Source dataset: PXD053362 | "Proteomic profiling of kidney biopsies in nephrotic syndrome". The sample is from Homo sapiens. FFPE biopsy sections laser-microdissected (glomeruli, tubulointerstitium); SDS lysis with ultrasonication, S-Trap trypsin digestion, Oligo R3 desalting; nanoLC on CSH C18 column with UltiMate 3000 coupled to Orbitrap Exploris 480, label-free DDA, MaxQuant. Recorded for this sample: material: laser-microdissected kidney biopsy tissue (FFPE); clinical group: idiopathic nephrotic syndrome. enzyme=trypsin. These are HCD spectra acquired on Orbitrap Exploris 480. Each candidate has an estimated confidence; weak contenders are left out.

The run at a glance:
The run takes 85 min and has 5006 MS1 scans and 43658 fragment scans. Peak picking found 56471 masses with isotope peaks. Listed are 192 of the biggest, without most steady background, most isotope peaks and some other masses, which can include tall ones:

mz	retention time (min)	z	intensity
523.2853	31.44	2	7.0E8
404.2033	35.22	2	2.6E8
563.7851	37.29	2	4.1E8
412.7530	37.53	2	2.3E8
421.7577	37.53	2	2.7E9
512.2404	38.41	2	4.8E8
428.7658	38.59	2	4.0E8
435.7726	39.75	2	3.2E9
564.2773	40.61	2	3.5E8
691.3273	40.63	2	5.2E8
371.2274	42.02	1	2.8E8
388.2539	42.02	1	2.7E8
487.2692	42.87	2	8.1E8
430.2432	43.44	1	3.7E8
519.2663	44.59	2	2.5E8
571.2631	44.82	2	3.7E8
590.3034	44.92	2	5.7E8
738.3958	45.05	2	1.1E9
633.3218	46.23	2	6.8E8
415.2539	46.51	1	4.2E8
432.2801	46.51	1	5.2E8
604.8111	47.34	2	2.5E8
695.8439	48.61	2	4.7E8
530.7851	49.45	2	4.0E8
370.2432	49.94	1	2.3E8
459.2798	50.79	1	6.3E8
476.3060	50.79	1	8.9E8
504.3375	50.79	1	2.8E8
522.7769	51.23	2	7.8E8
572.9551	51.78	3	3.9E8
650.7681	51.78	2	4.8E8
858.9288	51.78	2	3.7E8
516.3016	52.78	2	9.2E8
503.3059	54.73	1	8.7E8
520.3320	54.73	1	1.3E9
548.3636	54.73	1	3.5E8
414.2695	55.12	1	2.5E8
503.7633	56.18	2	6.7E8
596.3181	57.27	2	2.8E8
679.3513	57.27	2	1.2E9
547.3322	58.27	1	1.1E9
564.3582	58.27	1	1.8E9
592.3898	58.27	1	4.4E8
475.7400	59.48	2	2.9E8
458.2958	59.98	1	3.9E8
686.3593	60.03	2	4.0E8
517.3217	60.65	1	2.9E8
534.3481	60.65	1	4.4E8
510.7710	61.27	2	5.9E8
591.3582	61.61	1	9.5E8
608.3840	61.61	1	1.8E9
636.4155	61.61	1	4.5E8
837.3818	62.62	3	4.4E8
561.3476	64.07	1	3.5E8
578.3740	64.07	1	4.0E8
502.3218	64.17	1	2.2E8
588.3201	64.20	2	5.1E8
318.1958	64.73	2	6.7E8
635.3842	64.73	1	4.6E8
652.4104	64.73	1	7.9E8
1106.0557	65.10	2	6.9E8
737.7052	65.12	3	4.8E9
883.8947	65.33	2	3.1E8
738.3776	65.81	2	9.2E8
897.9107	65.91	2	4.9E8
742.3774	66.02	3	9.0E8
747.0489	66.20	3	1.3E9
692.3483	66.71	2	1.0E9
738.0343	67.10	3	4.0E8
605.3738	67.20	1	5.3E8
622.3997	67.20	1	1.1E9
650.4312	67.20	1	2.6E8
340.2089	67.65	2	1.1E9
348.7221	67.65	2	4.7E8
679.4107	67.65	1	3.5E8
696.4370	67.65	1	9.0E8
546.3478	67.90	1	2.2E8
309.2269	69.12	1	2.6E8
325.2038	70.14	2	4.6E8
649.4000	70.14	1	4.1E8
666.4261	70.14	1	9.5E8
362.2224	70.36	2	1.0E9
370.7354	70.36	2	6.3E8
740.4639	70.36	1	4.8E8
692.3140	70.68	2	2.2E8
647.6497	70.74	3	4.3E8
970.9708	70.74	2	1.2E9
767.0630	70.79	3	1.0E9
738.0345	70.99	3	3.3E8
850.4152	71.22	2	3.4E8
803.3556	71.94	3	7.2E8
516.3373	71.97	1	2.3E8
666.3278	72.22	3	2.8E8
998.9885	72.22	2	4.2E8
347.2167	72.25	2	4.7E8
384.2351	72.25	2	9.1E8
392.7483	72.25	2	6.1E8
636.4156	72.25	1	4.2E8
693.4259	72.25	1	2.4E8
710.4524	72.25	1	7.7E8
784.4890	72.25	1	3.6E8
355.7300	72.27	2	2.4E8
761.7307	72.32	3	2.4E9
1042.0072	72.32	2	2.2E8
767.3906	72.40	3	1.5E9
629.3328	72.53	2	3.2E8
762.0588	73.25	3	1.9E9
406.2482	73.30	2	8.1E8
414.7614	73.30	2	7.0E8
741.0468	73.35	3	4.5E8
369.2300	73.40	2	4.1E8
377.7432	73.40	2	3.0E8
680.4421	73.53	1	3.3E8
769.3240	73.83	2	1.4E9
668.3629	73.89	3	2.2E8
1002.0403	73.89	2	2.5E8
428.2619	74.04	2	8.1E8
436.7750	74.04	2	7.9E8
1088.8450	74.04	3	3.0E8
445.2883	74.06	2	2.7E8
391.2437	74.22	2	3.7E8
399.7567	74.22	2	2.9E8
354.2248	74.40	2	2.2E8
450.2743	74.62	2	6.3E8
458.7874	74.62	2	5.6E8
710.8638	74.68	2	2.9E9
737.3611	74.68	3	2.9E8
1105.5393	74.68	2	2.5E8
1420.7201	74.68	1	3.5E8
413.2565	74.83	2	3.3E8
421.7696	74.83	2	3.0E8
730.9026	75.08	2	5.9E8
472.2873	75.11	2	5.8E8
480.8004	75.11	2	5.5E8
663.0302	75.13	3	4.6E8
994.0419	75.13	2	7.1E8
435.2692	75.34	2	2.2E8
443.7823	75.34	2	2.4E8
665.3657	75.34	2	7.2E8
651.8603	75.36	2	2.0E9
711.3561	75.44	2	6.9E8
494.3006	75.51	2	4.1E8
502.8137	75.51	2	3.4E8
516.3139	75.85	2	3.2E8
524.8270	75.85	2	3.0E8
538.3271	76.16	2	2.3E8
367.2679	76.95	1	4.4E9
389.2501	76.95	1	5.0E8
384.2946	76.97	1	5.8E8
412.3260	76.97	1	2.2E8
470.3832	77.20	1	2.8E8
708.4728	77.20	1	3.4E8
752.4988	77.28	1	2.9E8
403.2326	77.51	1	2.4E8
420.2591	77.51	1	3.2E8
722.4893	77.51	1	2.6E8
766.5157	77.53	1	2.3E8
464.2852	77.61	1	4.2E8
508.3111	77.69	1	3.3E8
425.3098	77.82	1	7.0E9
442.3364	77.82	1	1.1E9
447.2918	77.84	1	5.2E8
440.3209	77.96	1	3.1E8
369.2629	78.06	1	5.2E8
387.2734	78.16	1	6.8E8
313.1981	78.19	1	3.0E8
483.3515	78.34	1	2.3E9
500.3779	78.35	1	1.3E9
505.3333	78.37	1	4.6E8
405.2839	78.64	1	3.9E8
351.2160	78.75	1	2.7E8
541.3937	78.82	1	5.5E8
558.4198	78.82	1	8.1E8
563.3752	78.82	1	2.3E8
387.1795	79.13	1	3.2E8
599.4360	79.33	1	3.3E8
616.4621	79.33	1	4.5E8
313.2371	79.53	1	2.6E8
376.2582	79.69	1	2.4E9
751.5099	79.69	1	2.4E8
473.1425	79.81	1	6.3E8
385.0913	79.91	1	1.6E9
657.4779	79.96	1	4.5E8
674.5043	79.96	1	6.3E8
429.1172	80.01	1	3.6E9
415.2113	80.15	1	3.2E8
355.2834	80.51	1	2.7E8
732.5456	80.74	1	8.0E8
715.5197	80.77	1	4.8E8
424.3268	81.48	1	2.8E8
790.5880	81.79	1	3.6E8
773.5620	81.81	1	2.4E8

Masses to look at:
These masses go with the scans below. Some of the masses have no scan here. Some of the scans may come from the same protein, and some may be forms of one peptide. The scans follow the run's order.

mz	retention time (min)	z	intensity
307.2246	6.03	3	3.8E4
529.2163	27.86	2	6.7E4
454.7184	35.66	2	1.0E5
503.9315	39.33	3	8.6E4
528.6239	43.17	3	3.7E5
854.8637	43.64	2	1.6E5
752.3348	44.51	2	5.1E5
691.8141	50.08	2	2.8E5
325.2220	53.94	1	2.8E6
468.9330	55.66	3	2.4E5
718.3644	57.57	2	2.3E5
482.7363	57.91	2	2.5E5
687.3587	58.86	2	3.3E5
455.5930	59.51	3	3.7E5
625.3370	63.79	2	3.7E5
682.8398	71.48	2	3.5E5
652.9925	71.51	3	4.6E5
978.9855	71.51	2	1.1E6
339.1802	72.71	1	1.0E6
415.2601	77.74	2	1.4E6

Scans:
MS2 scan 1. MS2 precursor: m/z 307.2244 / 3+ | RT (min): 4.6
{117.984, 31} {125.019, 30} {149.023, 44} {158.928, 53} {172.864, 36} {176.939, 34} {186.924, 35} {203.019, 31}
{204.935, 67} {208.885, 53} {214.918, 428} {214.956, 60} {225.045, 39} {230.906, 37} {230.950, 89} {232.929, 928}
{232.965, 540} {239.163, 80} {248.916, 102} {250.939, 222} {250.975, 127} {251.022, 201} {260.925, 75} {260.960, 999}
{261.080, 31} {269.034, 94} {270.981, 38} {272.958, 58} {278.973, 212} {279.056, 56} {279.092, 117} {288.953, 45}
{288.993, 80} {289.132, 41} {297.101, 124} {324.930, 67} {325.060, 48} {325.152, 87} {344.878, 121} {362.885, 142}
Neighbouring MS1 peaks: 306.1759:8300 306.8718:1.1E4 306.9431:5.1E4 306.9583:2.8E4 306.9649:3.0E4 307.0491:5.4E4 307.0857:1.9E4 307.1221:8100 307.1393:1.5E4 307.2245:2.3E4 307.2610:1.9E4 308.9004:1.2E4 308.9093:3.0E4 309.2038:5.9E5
Candidate sequences: no confident match

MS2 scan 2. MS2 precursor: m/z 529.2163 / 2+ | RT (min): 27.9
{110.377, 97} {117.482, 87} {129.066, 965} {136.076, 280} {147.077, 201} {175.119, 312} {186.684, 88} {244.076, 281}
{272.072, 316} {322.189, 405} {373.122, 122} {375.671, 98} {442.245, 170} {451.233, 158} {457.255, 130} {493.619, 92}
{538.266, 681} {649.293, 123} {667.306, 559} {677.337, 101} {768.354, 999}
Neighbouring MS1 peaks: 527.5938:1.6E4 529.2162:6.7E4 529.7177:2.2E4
Candidate sequences: {"EC[+57.0215]TESEFR": "almost certain, 99%"}
Matched peaks: 768.35 is y6 | 538.27 is y4 | 667.31 is y5 | 322.19 is y2 | 272.07 is b2-H2O | 175.12 is y1 | 451.23 is y3 | 649.29 is y5-H2O | 373.12 is b3-H2O

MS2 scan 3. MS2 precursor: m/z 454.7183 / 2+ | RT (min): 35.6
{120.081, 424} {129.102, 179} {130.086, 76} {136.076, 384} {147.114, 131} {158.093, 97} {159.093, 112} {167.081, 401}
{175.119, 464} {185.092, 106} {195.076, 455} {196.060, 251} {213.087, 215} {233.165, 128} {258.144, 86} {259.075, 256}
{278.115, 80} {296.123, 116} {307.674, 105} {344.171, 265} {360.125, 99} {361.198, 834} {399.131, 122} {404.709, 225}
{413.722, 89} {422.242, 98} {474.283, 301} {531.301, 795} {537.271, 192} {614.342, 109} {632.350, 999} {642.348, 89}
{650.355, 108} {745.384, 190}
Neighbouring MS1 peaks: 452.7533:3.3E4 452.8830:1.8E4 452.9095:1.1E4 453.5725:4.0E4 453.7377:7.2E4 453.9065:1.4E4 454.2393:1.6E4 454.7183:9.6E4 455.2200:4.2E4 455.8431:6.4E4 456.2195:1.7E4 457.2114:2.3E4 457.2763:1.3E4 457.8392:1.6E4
Candidate sequences: {"EM[+15.9949]TGIWR": "almost certain, 98%"}
Matched peaks: 632.35 is y5 | 361.20 is y2 | 531.30 is y4 | 175.12 is y1 | 474.28 is y3 | 344.17 is y2-NH3 | 259.08 is b2-H2O | 213.09 is b2-CH4SO | 159.09 is Imm-W | 614.34 is y5-H2O | 307.67 is y5-H2O^2 | 360.13 is b3-H2O | 158.09 is y1-NH3

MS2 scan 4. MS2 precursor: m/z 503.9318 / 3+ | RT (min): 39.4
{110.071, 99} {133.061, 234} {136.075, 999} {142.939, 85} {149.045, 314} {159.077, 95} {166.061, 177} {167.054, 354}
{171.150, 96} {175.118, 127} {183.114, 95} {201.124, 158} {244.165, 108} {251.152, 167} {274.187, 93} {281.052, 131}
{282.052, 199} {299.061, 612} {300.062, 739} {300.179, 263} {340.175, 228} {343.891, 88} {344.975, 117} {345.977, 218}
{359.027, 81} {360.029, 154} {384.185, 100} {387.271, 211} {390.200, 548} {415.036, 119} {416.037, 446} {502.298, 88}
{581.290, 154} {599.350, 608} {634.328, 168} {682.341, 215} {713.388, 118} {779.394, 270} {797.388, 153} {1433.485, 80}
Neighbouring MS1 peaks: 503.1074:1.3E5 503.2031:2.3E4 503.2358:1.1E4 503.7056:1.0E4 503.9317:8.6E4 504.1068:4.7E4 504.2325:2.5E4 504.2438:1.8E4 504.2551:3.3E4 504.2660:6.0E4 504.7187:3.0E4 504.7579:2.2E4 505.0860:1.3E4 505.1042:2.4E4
Candidate sequences: {"IHPATGGYNPDLVR": "almost certain, 99%"}
Matched peaks: 136.08 is Imm-Y | 599.35 is y5 | 390.20 is b8-H2O^2 | 779.39 is b8-H2O | 300.18 is y5^2 | 387.27 is y3 | 634.33 is b7 | 251.15 is b2 | 797.39 is b8 | 175.12 is y1 | 713.39 is y6 | 384.19 is int PATGG | 110.07 is Imm-H | 159.08 is int TG | 274.19 is y2 | 502.30 is y4

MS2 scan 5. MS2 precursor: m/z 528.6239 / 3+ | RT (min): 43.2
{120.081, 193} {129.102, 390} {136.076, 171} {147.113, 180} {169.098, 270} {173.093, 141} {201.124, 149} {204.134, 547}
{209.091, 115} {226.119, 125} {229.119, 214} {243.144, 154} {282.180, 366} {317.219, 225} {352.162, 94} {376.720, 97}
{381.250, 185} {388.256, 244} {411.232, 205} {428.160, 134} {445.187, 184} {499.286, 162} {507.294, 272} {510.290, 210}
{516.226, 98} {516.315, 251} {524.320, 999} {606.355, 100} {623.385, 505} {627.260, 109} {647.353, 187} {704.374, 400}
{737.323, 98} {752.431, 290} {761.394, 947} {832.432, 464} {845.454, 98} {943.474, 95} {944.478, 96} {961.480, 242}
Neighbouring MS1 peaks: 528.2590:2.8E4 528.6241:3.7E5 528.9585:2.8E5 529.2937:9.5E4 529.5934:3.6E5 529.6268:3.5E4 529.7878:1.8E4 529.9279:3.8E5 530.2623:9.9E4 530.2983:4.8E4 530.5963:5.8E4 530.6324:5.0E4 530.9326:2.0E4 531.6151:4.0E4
Candidate sequences: {"NKPAIVEAGGMQALGK": "almost certain, 99%"}
Matched peaks: 524.32 is b5 | 761.39 is y8 | 204.13 is y2 | 623.39 is b6 | 832.43 is y9 | 704.37 is y7 | 129.10 is y1-H2O | 282.18 is int PAI | 752.43 is b7 | 507.29 is b5-NH3 | 169.10 is int PA | 516.32 is y5 | 388.26 is y4 | 961.48 is y10 | 317.22 is y3 | 229.12 is int VE | 510.29 is int PAIVE | 411.23 is b4 | 647.35 is y6 | 381.25 is int PAIV | 147.11 is y1 | 499.29 is y5-NH3 | 243.14 is b2 | 201.12 is int VE-CO | 226.12 is b2-NH3 | 606.36 is b6-NH3 | 376.72 is b7^2 | 944.48 is y10-H2O iso1 | 943.47 is y10-H2O

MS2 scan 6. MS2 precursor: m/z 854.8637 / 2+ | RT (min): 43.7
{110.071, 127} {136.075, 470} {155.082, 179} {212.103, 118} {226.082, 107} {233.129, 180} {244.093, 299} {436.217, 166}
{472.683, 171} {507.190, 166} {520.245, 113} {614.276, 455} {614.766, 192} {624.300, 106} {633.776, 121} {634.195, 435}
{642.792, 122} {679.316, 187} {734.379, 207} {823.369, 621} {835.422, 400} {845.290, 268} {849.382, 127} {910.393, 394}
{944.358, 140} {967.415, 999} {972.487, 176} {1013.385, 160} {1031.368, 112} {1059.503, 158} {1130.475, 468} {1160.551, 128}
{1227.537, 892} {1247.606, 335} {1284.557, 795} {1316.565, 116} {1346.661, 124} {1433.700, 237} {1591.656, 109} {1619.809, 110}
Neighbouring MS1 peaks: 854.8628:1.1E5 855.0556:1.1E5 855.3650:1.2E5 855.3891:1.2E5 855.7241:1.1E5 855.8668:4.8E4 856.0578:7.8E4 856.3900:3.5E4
Candidate sequences: {"SSSYGPYGSGSGWSSSR": "almost certain, 99%"}
Matched peaks: 967.42 is y10 | 1227.54 is y12 | 1284.56 is y13 | 823.37 is y8 | 136.08 is Imm-Y | 1130.48 is y11 | 614.28 is y12^2 | 910.39 is y9 | 244.09 is b3-H2O | 679.32 is y6 | 155.08 is int GP | 436.22 is y4 | 642.79 is y13^2 | 633.78 is y13-H2O^2

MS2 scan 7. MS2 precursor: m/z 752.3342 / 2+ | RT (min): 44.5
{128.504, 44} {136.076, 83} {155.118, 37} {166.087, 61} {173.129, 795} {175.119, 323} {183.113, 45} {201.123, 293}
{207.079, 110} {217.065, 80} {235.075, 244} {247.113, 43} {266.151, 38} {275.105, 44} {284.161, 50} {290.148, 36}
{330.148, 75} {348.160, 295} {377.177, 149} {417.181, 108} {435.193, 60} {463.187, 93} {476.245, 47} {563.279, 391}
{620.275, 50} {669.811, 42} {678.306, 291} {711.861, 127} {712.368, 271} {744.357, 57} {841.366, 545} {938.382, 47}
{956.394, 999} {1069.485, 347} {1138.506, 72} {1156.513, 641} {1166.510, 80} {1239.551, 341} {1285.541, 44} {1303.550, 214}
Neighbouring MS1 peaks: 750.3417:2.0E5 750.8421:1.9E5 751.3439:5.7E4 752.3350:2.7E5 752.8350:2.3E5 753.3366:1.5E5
Candidate sequences: {"TVM[+15.9949]SLDYDSVSDR": "almost certain, 99%"}
Matched peaks: 956.39 is y8 | 173.13 is a2 | 1156.51 is y10 | 841.37 is y7 | 563.28 is y5 | 1069.49 is y9 | 1239.55 is y11-CH4SO | 175.12 is y1 | 348.16 is b3 | 201.12 is b2 | 678.31 is y6 | 235.08 is int M[+15.9949]S | 1303.55 is y11 | 377.18 is y3 | 207.08 is int M[+15.9949]S-CO | 417.18 is b4-H2O | 463.19 is int M[+15.9949]SLD | 136.08 is Imm-Y | 217.07 is int M[+15.9949]S-H2O | 330.15 is b3-H2O | 1138.51 is y10-H2O | 435.19 is b4 | 284.16 is b3-CH4SO | 476.25 is y4 | 938.38 is y8-H2O | 183.11 is b2-H2O | 1285.54 is y11-H2O | 247.11 is int VM[+15.9949] | 290.15 is y2

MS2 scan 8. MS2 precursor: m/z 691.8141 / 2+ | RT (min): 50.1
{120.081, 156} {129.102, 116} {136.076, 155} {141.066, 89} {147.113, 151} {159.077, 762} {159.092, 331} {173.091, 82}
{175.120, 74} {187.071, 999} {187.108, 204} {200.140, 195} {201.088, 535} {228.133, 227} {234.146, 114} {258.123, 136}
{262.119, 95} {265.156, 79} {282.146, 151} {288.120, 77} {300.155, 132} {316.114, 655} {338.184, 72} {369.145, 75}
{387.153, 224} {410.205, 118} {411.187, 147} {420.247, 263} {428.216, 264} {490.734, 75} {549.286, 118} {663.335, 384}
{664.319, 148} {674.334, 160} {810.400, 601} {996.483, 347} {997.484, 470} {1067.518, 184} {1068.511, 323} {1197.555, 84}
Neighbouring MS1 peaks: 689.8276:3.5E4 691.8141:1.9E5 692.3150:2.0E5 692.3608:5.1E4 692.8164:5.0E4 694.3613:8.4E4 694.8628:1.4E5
Candidate sequences: {"DAEAWFNEK[+58.0055]SK": "more likely than not, 75%"}
Matched peaks: 187.07 is b2 | 159.08 is a2 | 316.11 is b3 | 810.40 is y6 | 201.09 is int AE | 663.34 is y5 | 996.48 is y7 | 159.09 is Imm-W | 420.25 is y3 | 387.15 is b4 | 1067.52 is y8 | 120.08 is Imm-F | 147.11 is y1 | 258.12 is int AW | 549.29 is y4 | 129.10 is y1-H2O | 234.15 is y2 | 262.12 is int FN | 173.09 is int AE-CO | 288.12 is a3 | 369.15 is b4-H2O

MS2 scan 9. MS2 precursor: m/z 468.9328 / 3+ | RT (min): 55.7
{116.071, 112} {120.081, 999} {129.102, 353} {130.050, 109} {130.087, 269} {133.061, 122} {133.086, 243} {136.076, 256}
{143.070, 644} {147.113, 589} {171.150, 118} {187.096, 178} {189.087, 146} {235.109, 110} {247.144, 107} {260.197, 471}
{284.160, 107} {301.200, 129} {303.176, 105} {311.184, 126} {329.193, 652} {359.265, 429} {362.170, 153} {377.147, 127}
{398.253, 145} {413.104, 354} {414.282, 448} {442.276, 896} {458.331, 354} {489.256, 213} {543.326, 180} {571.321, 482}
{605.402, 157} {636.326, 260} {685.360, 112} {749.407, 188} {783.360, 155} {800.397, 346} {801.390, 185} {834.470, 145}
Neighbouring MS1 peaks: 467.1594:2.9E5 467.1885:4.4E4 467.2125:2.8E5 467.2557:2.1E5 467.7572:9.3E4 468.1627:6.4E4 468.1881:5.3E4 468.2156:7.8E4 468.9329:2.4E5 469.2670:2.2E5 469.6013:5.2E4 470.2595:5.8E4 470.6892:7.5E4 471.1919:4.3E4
Candidate sequences: {"RATLENDFVVLK": "almost certain, 99%"}
Matched peaks: 120.08 is Imm-F | 442.28 is b4 | 329.19 is b3 | 147.11 is y1 | 571.32 is b5 | 260.20 is y2 | 414.28 is a4 | 359.27 is y3 | 458.33 is y4 | 129.10 is y1-H2O | 800.40 is b7 | 130.09 is y1-NH3 | 543.33 is a5 | 605.40 is y5 | 783.36 is b7-NH3 | 362.17 is int DFV | 834.47 is y7 | 301.20 is a3 | 377.15 is int NDF | 311.18 is b3-H2O | 685.36 is b6 | 247.14 is int FV
Likely interfering peptide: STLFWGAR/2 at m/z 469.25, with 189.09 is b2 | 303.18 is y3 | 489.26 is y4 | 636.33 is y5 | 749.41 is y6

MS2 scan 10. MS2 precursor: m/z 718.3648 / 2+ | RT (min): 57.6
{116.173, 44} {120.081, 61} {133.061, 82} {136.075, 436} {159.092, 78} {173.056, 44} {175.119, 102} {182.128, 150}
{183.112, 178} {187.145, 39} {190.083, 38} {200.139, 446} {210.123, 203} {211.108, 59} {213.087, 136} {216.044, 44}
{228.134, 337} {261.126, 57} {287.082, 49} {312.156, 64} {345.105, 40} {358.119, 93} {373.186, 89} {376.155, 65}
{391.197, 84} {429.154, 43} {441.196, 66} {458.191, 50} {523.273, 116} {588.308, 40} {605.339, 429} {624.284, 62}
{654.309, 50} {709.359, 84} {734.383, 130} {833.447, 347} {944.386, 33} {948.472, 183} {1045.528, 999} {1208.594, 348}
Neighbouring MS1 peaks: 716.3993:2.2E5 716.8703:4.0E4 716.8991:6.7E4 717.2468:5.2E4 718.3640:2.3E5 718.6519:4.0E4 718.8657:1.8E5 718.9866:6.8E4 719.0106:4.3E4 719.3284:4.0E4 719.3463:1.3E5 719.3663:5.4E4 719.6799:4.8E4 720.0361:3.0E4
Candidate sequences: {"QVYPDVEPGYLR": "almost certain, 99%"}
Matched peaks: 1045.53 is y9 | 200.14 is a2 | 136.08 is Imm-Y | 605.34 is y5 | 1208.59 is y10 | 833.45 is y7 | 228.13 is b2 | 210.12 is b2-H2O | 948.47 is y8 | 213.09 is int PD | 734.38 is y6 | 523.27 is y9^2 | 175.12 is y1 | 373.19 is b3-H2O | 709.36 is prec-H2O^2 | 391.20 is b3 | 441.20 is int PDVE | 312.16 is int PDV | 211.11 is b2-NH3 | 588.31 is y5-NH3

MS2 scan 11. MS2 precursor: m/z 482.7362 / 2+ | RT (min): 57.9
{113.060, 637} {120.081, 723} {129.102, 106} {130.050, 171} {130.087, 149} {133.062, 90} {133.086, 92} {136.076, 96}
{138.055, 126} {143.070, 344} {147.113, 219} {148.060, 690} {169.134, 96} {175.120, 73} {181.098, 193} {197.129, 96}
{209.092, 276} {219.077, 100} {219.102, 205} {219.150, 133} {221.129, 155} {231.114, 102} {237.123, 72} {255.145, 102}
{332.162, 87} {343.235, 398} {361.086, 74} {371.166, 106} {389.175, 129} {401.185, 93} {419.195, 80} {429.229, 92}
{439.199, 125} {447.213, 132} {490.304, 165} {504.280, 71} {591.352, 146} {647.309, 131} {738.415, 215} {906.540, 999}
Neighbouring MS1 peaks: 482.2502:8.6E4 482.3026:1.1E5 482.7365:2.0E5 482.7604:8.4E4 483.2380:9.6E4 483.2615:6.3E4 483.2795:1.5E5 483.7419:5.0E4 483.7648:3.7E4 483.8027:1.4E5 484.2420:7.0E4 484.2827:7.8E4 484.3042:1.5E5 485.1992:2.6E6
Candidate sequences: {"AM[+15.9949]LSIDVAE": "almost certain, 99%"}
Matched peaks: 148.06 is y1 | 219.10 is y2 | 130.05 is y1-H2O | 647.31 is b6 | 219.08 is b2 | 401.19 is b4-H2O | 332.16 is b3 | 419.20 is b4

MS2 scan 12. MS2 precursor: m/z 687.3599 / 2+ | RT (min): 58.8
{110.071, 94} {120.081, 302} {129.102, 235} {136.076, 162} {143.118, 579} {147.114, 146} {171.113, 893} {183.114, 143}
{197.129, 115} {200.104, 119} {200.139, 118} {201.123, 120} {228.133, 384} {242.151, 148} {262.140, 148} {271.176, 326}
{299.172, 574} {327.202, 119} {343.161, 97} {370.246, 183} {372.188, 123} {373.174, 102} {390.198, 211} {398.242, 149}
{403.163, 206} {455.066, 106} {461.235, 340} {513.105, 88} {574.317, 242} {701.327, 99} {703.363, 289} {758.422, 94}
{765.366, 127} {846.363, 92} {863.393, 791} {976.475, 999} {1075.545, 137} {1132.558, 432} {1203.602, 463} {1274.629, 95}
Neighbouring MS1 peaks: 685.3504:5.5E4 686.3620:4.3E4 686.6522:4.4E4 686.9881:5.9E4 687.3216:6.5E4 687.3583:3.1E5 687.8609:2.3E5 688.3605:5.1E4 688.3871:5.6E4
Candidate sequences: {"VAAGVLC[+57.0215]ELAQDK": "almost certain, 99%"}
Matched peaks: 976.48 is y8 | 171.11 is b2 | 863.39 is y7 | 143.12 is a2 | 299.17 is b4 | 1203.60 is y11 | 1132.56 is y10 | 228.13 is int AGV | 461.24 is y4 | 271.18 is a4 | 703.36 is y6 | 574.32 is y5 | 129.10 is y1-H2O | 390.20 is y3 | 403.16 is int LC[+57.0215]E | 370.25 is a5 | 398.24 is b5 | 262.14 is y2 | 242.15 is b3 | 147.11 is y1 | 1075.55 is y9 | 372.19 is y3-H2O | 200.10 is int AQ | 373.17 is y3-NH3 | 1274.63 is y12 | 846.36 is y7-NH3

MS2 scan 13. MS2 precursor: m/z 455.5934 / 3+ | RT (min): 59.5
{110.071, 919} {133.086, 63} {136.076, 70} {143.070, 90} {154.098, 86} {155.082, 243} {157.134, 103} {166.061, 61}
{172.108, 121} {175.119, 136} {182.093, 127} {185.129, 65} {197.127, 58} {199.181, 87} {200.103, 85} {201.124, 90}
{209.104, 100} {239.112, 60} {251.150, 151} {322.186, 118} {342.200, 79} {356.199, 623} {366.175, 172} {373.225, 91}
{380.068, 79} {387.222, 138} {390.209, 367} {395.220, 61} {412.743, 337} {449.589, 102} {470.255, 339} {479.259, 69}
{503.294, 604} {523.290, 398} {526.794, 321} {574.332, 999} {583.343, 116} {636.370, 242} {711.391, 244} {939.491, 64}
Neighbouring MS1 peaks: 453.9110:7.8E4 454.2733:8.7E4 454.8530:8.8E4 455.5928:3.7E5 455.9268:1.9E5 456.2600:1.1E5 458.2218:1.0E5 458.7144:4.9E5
Candidate sequences: {"QALLDLHALGSAR": "almost certain, 99%"}
Matched peaks: 574.33 is y6 | 110.07 is Imm-H | 356.20 is y7^2 | 503.29 is y5 | 523.29 is b5-H2O | 390.21 is y4 | 470.26 is y9^2 | 412.74 is y8^2 | 526.79 is y10^2 | 711.39 is y7 | 636.37 is b6-H2O | 366.18 is int DLH | 251.15 is int LH | 387.22 is b7-H2O^2 | 175.12 is y1 | 182.09 is b2-H2O | 172.11 is a2 | 322.19 is int LHA | 583.34 is y11^2 | 157.13 is int AL-CO | 449.59 is prec-H2O^3 | 209.10 is int HA | 200.10 is b2 | 342.20 is int LLD | 479.26 is int LDLH | 185.13 is int AL | 939.49 is y9

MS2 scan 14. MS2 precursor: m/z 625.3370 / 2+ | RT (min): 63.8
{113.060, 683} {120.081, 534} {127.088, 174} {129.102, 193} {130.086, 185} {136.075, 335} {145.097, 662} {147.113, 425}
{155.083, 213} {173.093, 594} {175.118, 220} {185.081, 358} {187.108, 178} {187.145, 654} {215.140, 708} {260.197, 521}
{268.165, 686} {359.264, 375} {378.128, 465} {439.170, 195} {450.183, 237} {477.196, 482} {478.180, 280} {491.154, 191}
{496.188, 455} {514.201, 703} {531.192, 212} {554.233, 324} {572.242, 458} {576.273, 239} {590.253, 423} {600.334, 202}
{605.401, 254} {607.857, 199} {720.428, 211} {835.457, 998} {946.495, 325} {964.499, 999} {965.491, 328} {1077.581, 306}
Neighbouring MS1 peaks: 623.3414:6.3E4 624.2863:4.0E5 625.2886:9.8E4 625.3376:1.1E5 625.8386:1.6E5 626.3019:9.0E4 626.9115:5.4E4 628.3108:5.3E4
Against scan 9, this peptide measures about 155.12 Da lighter. Recurring here: that scan's y1, y2, y3 and y5.
Candidate sequences: {"ATLEN[+0.9840]DFVVLK": "almost certain, 99%"}
Matched peaks: 964.50 is y8 | 835.46 is y7 | 215.14 is int TL | 268.17 is b3-H2O | 145.10 is a2 | 187.15 is int TL-CO | 173.09 is b2 | 120.08 is Imm-F | 260.20 is y2 | 477.20 is int N[+0.9840]DFV | 378.13 is int N[+0.9840]DF | 147.11 is y1 | 359.26 is y3 | 946.50 is y8-H2O | 1077.58 is y9 | 605.40 is y5 | 155.08 is b2-H2O | 720.43 is y6 | 129.10 is y1-H2O | 130.09 is y1-NH3

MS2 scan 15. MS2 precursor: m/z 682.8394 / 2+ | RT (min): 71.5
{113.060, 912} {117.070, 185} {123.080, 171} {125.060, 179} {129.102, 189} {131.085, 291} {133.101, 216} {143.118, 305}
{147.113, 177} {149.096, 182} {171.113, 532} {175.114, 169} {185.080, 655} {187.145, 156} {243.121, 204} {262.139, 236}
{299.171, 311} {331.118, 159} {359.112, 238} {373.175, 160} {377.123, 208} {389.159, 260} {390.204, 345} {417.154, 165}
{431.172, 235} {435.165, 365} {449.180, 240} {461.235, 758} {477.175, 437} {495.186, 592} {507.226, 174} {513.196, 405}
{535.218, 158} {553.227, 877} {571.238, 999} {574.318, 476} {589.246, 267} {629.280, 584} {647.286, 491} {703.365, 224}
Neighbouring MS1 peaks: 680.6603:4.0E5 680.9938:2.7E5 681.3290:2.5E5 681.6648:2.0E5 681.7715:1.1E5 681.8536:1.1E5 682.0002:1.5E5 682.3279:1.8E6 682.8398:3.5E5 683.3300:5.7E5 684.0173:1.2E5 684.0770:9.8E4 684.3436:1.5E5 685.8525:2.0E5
Compared with scan 12, the neutral mass is about 9.04 Da lighter. The peaks in common include scan 12's b2, b4, y1, y2, y3, y4, y5 and y6.
Candidate sequences: {"VAAGVLC[+47.9847]ELAQDK": "highly likely, 85%"}
Matched peaks: 461.24 is y4 | 171.11 is b2 | 574.32 is y5 | 390.20 is y3 | 299.17 is b4 | 143.12 is a2 | 262.14 is y2 | 703.37 is y6 | 129.10 is y1-H2O | 147.11 is y1 | 373.18 is y3-NH3

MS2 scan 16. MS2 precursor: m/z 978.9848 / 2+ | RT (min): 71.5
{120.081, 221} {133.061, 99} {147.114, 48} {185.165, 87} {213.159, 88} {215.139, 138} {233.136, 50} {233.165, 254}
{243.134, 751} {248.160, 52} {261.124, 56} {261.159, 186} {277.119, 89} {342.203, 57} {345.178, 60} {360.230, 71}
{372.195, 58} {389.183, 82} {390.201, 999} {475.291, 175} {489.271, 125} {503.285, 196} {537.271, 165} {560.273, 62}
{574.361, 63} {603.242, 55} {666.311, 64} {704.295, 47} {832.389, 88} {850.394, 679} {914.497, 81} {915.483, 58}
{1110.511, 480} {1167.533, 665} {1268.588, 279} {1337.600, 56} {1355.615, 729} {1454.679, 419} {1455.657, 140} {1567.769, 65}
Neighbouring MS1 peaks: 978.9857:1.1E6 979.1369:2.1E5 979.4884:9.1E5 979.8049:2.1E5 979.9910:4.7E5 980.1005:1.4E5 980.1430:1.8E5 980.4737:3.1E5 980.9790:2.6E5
Candidate sequences: {"LEFIVSTGPYPSESAMTK": "almost certain, 99%"}
Matched peaks: 390.20 is b3 | 243.13 is b2 | 1355.62 is y13 | 850.39 is y8 | 1167.53 is y11 | 1110.51 is y10 | 1454.68 is y14 | 1268.59 is y12 | 233.17 is int FI-CO | 120.08 is Imm-F | 503.29 is b4 | 261.16 is int FI | 475.29 is a4 | 537.27 is y5 | 215.14 is a2 | 489.27 is int EFIV | 277.12 is int EF | 832.39 is y8-H2O | 213.16 is int IV | 185.17 is int IV-CO | 360.23 is int FIV | 1567.77 is y15 | 666.31 is y6 | 345.18 is int VSTG | 372.20 is b3-H2O | 1337.60 is y13-H2O | 261.12 is int PY | 603.24 is int PSESAM | 248.16 is y2 | 147.11 is y1

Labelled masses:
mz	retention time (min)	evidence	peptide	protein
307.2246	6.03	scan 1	unassigned	-
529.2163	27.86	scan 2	EC[+57.0215]TESEFR	LRP2
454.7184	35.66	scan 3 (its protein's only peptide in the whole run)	EM[+15.9949]TGIWR	CLIC4 (or a close relative) (rests on one peptide)
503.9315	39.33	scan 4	IHPATGGYNPDLVR	FLNB
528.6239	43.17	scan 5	NKPAIVEAGGMQALGK	JUP
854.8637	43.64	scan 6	SSSYGPYGSGSGWSSSR	HRNR, a contaminant
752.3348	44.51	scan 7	TVM[+15.9949]SLDYDSVSDR	LRP2
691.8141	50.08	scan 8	DAEAWFNEK[+58.0055]SK (uncertain)	KRT10 (or a close relative), a contaminant, if the peptide is right
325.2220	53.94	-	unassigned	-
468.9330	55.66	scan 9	RATLENDFVVLK	KRT78 (or a close relative), a contaminant
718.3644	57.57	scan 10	QVYPDVEPGYLR	DDC
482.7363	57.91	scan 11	AM[+15.9949]LSIDVAE	TGM3
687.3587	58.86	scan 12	VAAGVLC[+57.0215]ELAQDK	JUP (or a close relative)
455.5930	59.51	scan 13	QALLDLHALGSAR	FTL
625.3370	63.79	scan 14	ATLEN[+0.9840]DFVVLK	KRT78 (or a close relative), a contaminant
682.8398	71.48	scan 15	VAAGVLC[+47.9847]ELAQDK	JUP (or a close relative)
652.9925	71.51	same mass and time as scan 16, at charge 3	LEFIVSTGPYPSESAMTK	TGM3
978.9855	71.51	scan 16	LEFIVSTGPYPSESAMTK	TGM3
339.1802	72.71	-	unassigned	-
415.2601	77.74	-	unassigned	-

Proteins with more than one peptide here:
- Scans 2 and 7: 2 peptides of Low-density lipoprotein receptor-related protein 2 (LRP2, P98164). These scans cover residues 2420-2432 and 3758-3765 of its 4655 residues.
- Scans 5, 12 and 15: 2 peptides of Junction plakoglobin (JUP, P14923). These scans cover residues 344-359 and 603-615 of its 745 residues. 1 of the peptides could also come from a close relative.
- Scans 9 and 14: 2 peptides of Keratin, type II cytoskeletal 78 (KRT78, Q8N1N4), a common contaminant. These scans cover residues 208-219 of its 520 residues.
- Scans 11 and 16: 2 peptides of Protein-glutamine gamma-glutamyltransferase E (TGM3, Q08188). These scans cover residues 54-71 and 685-693 of its 693 residues.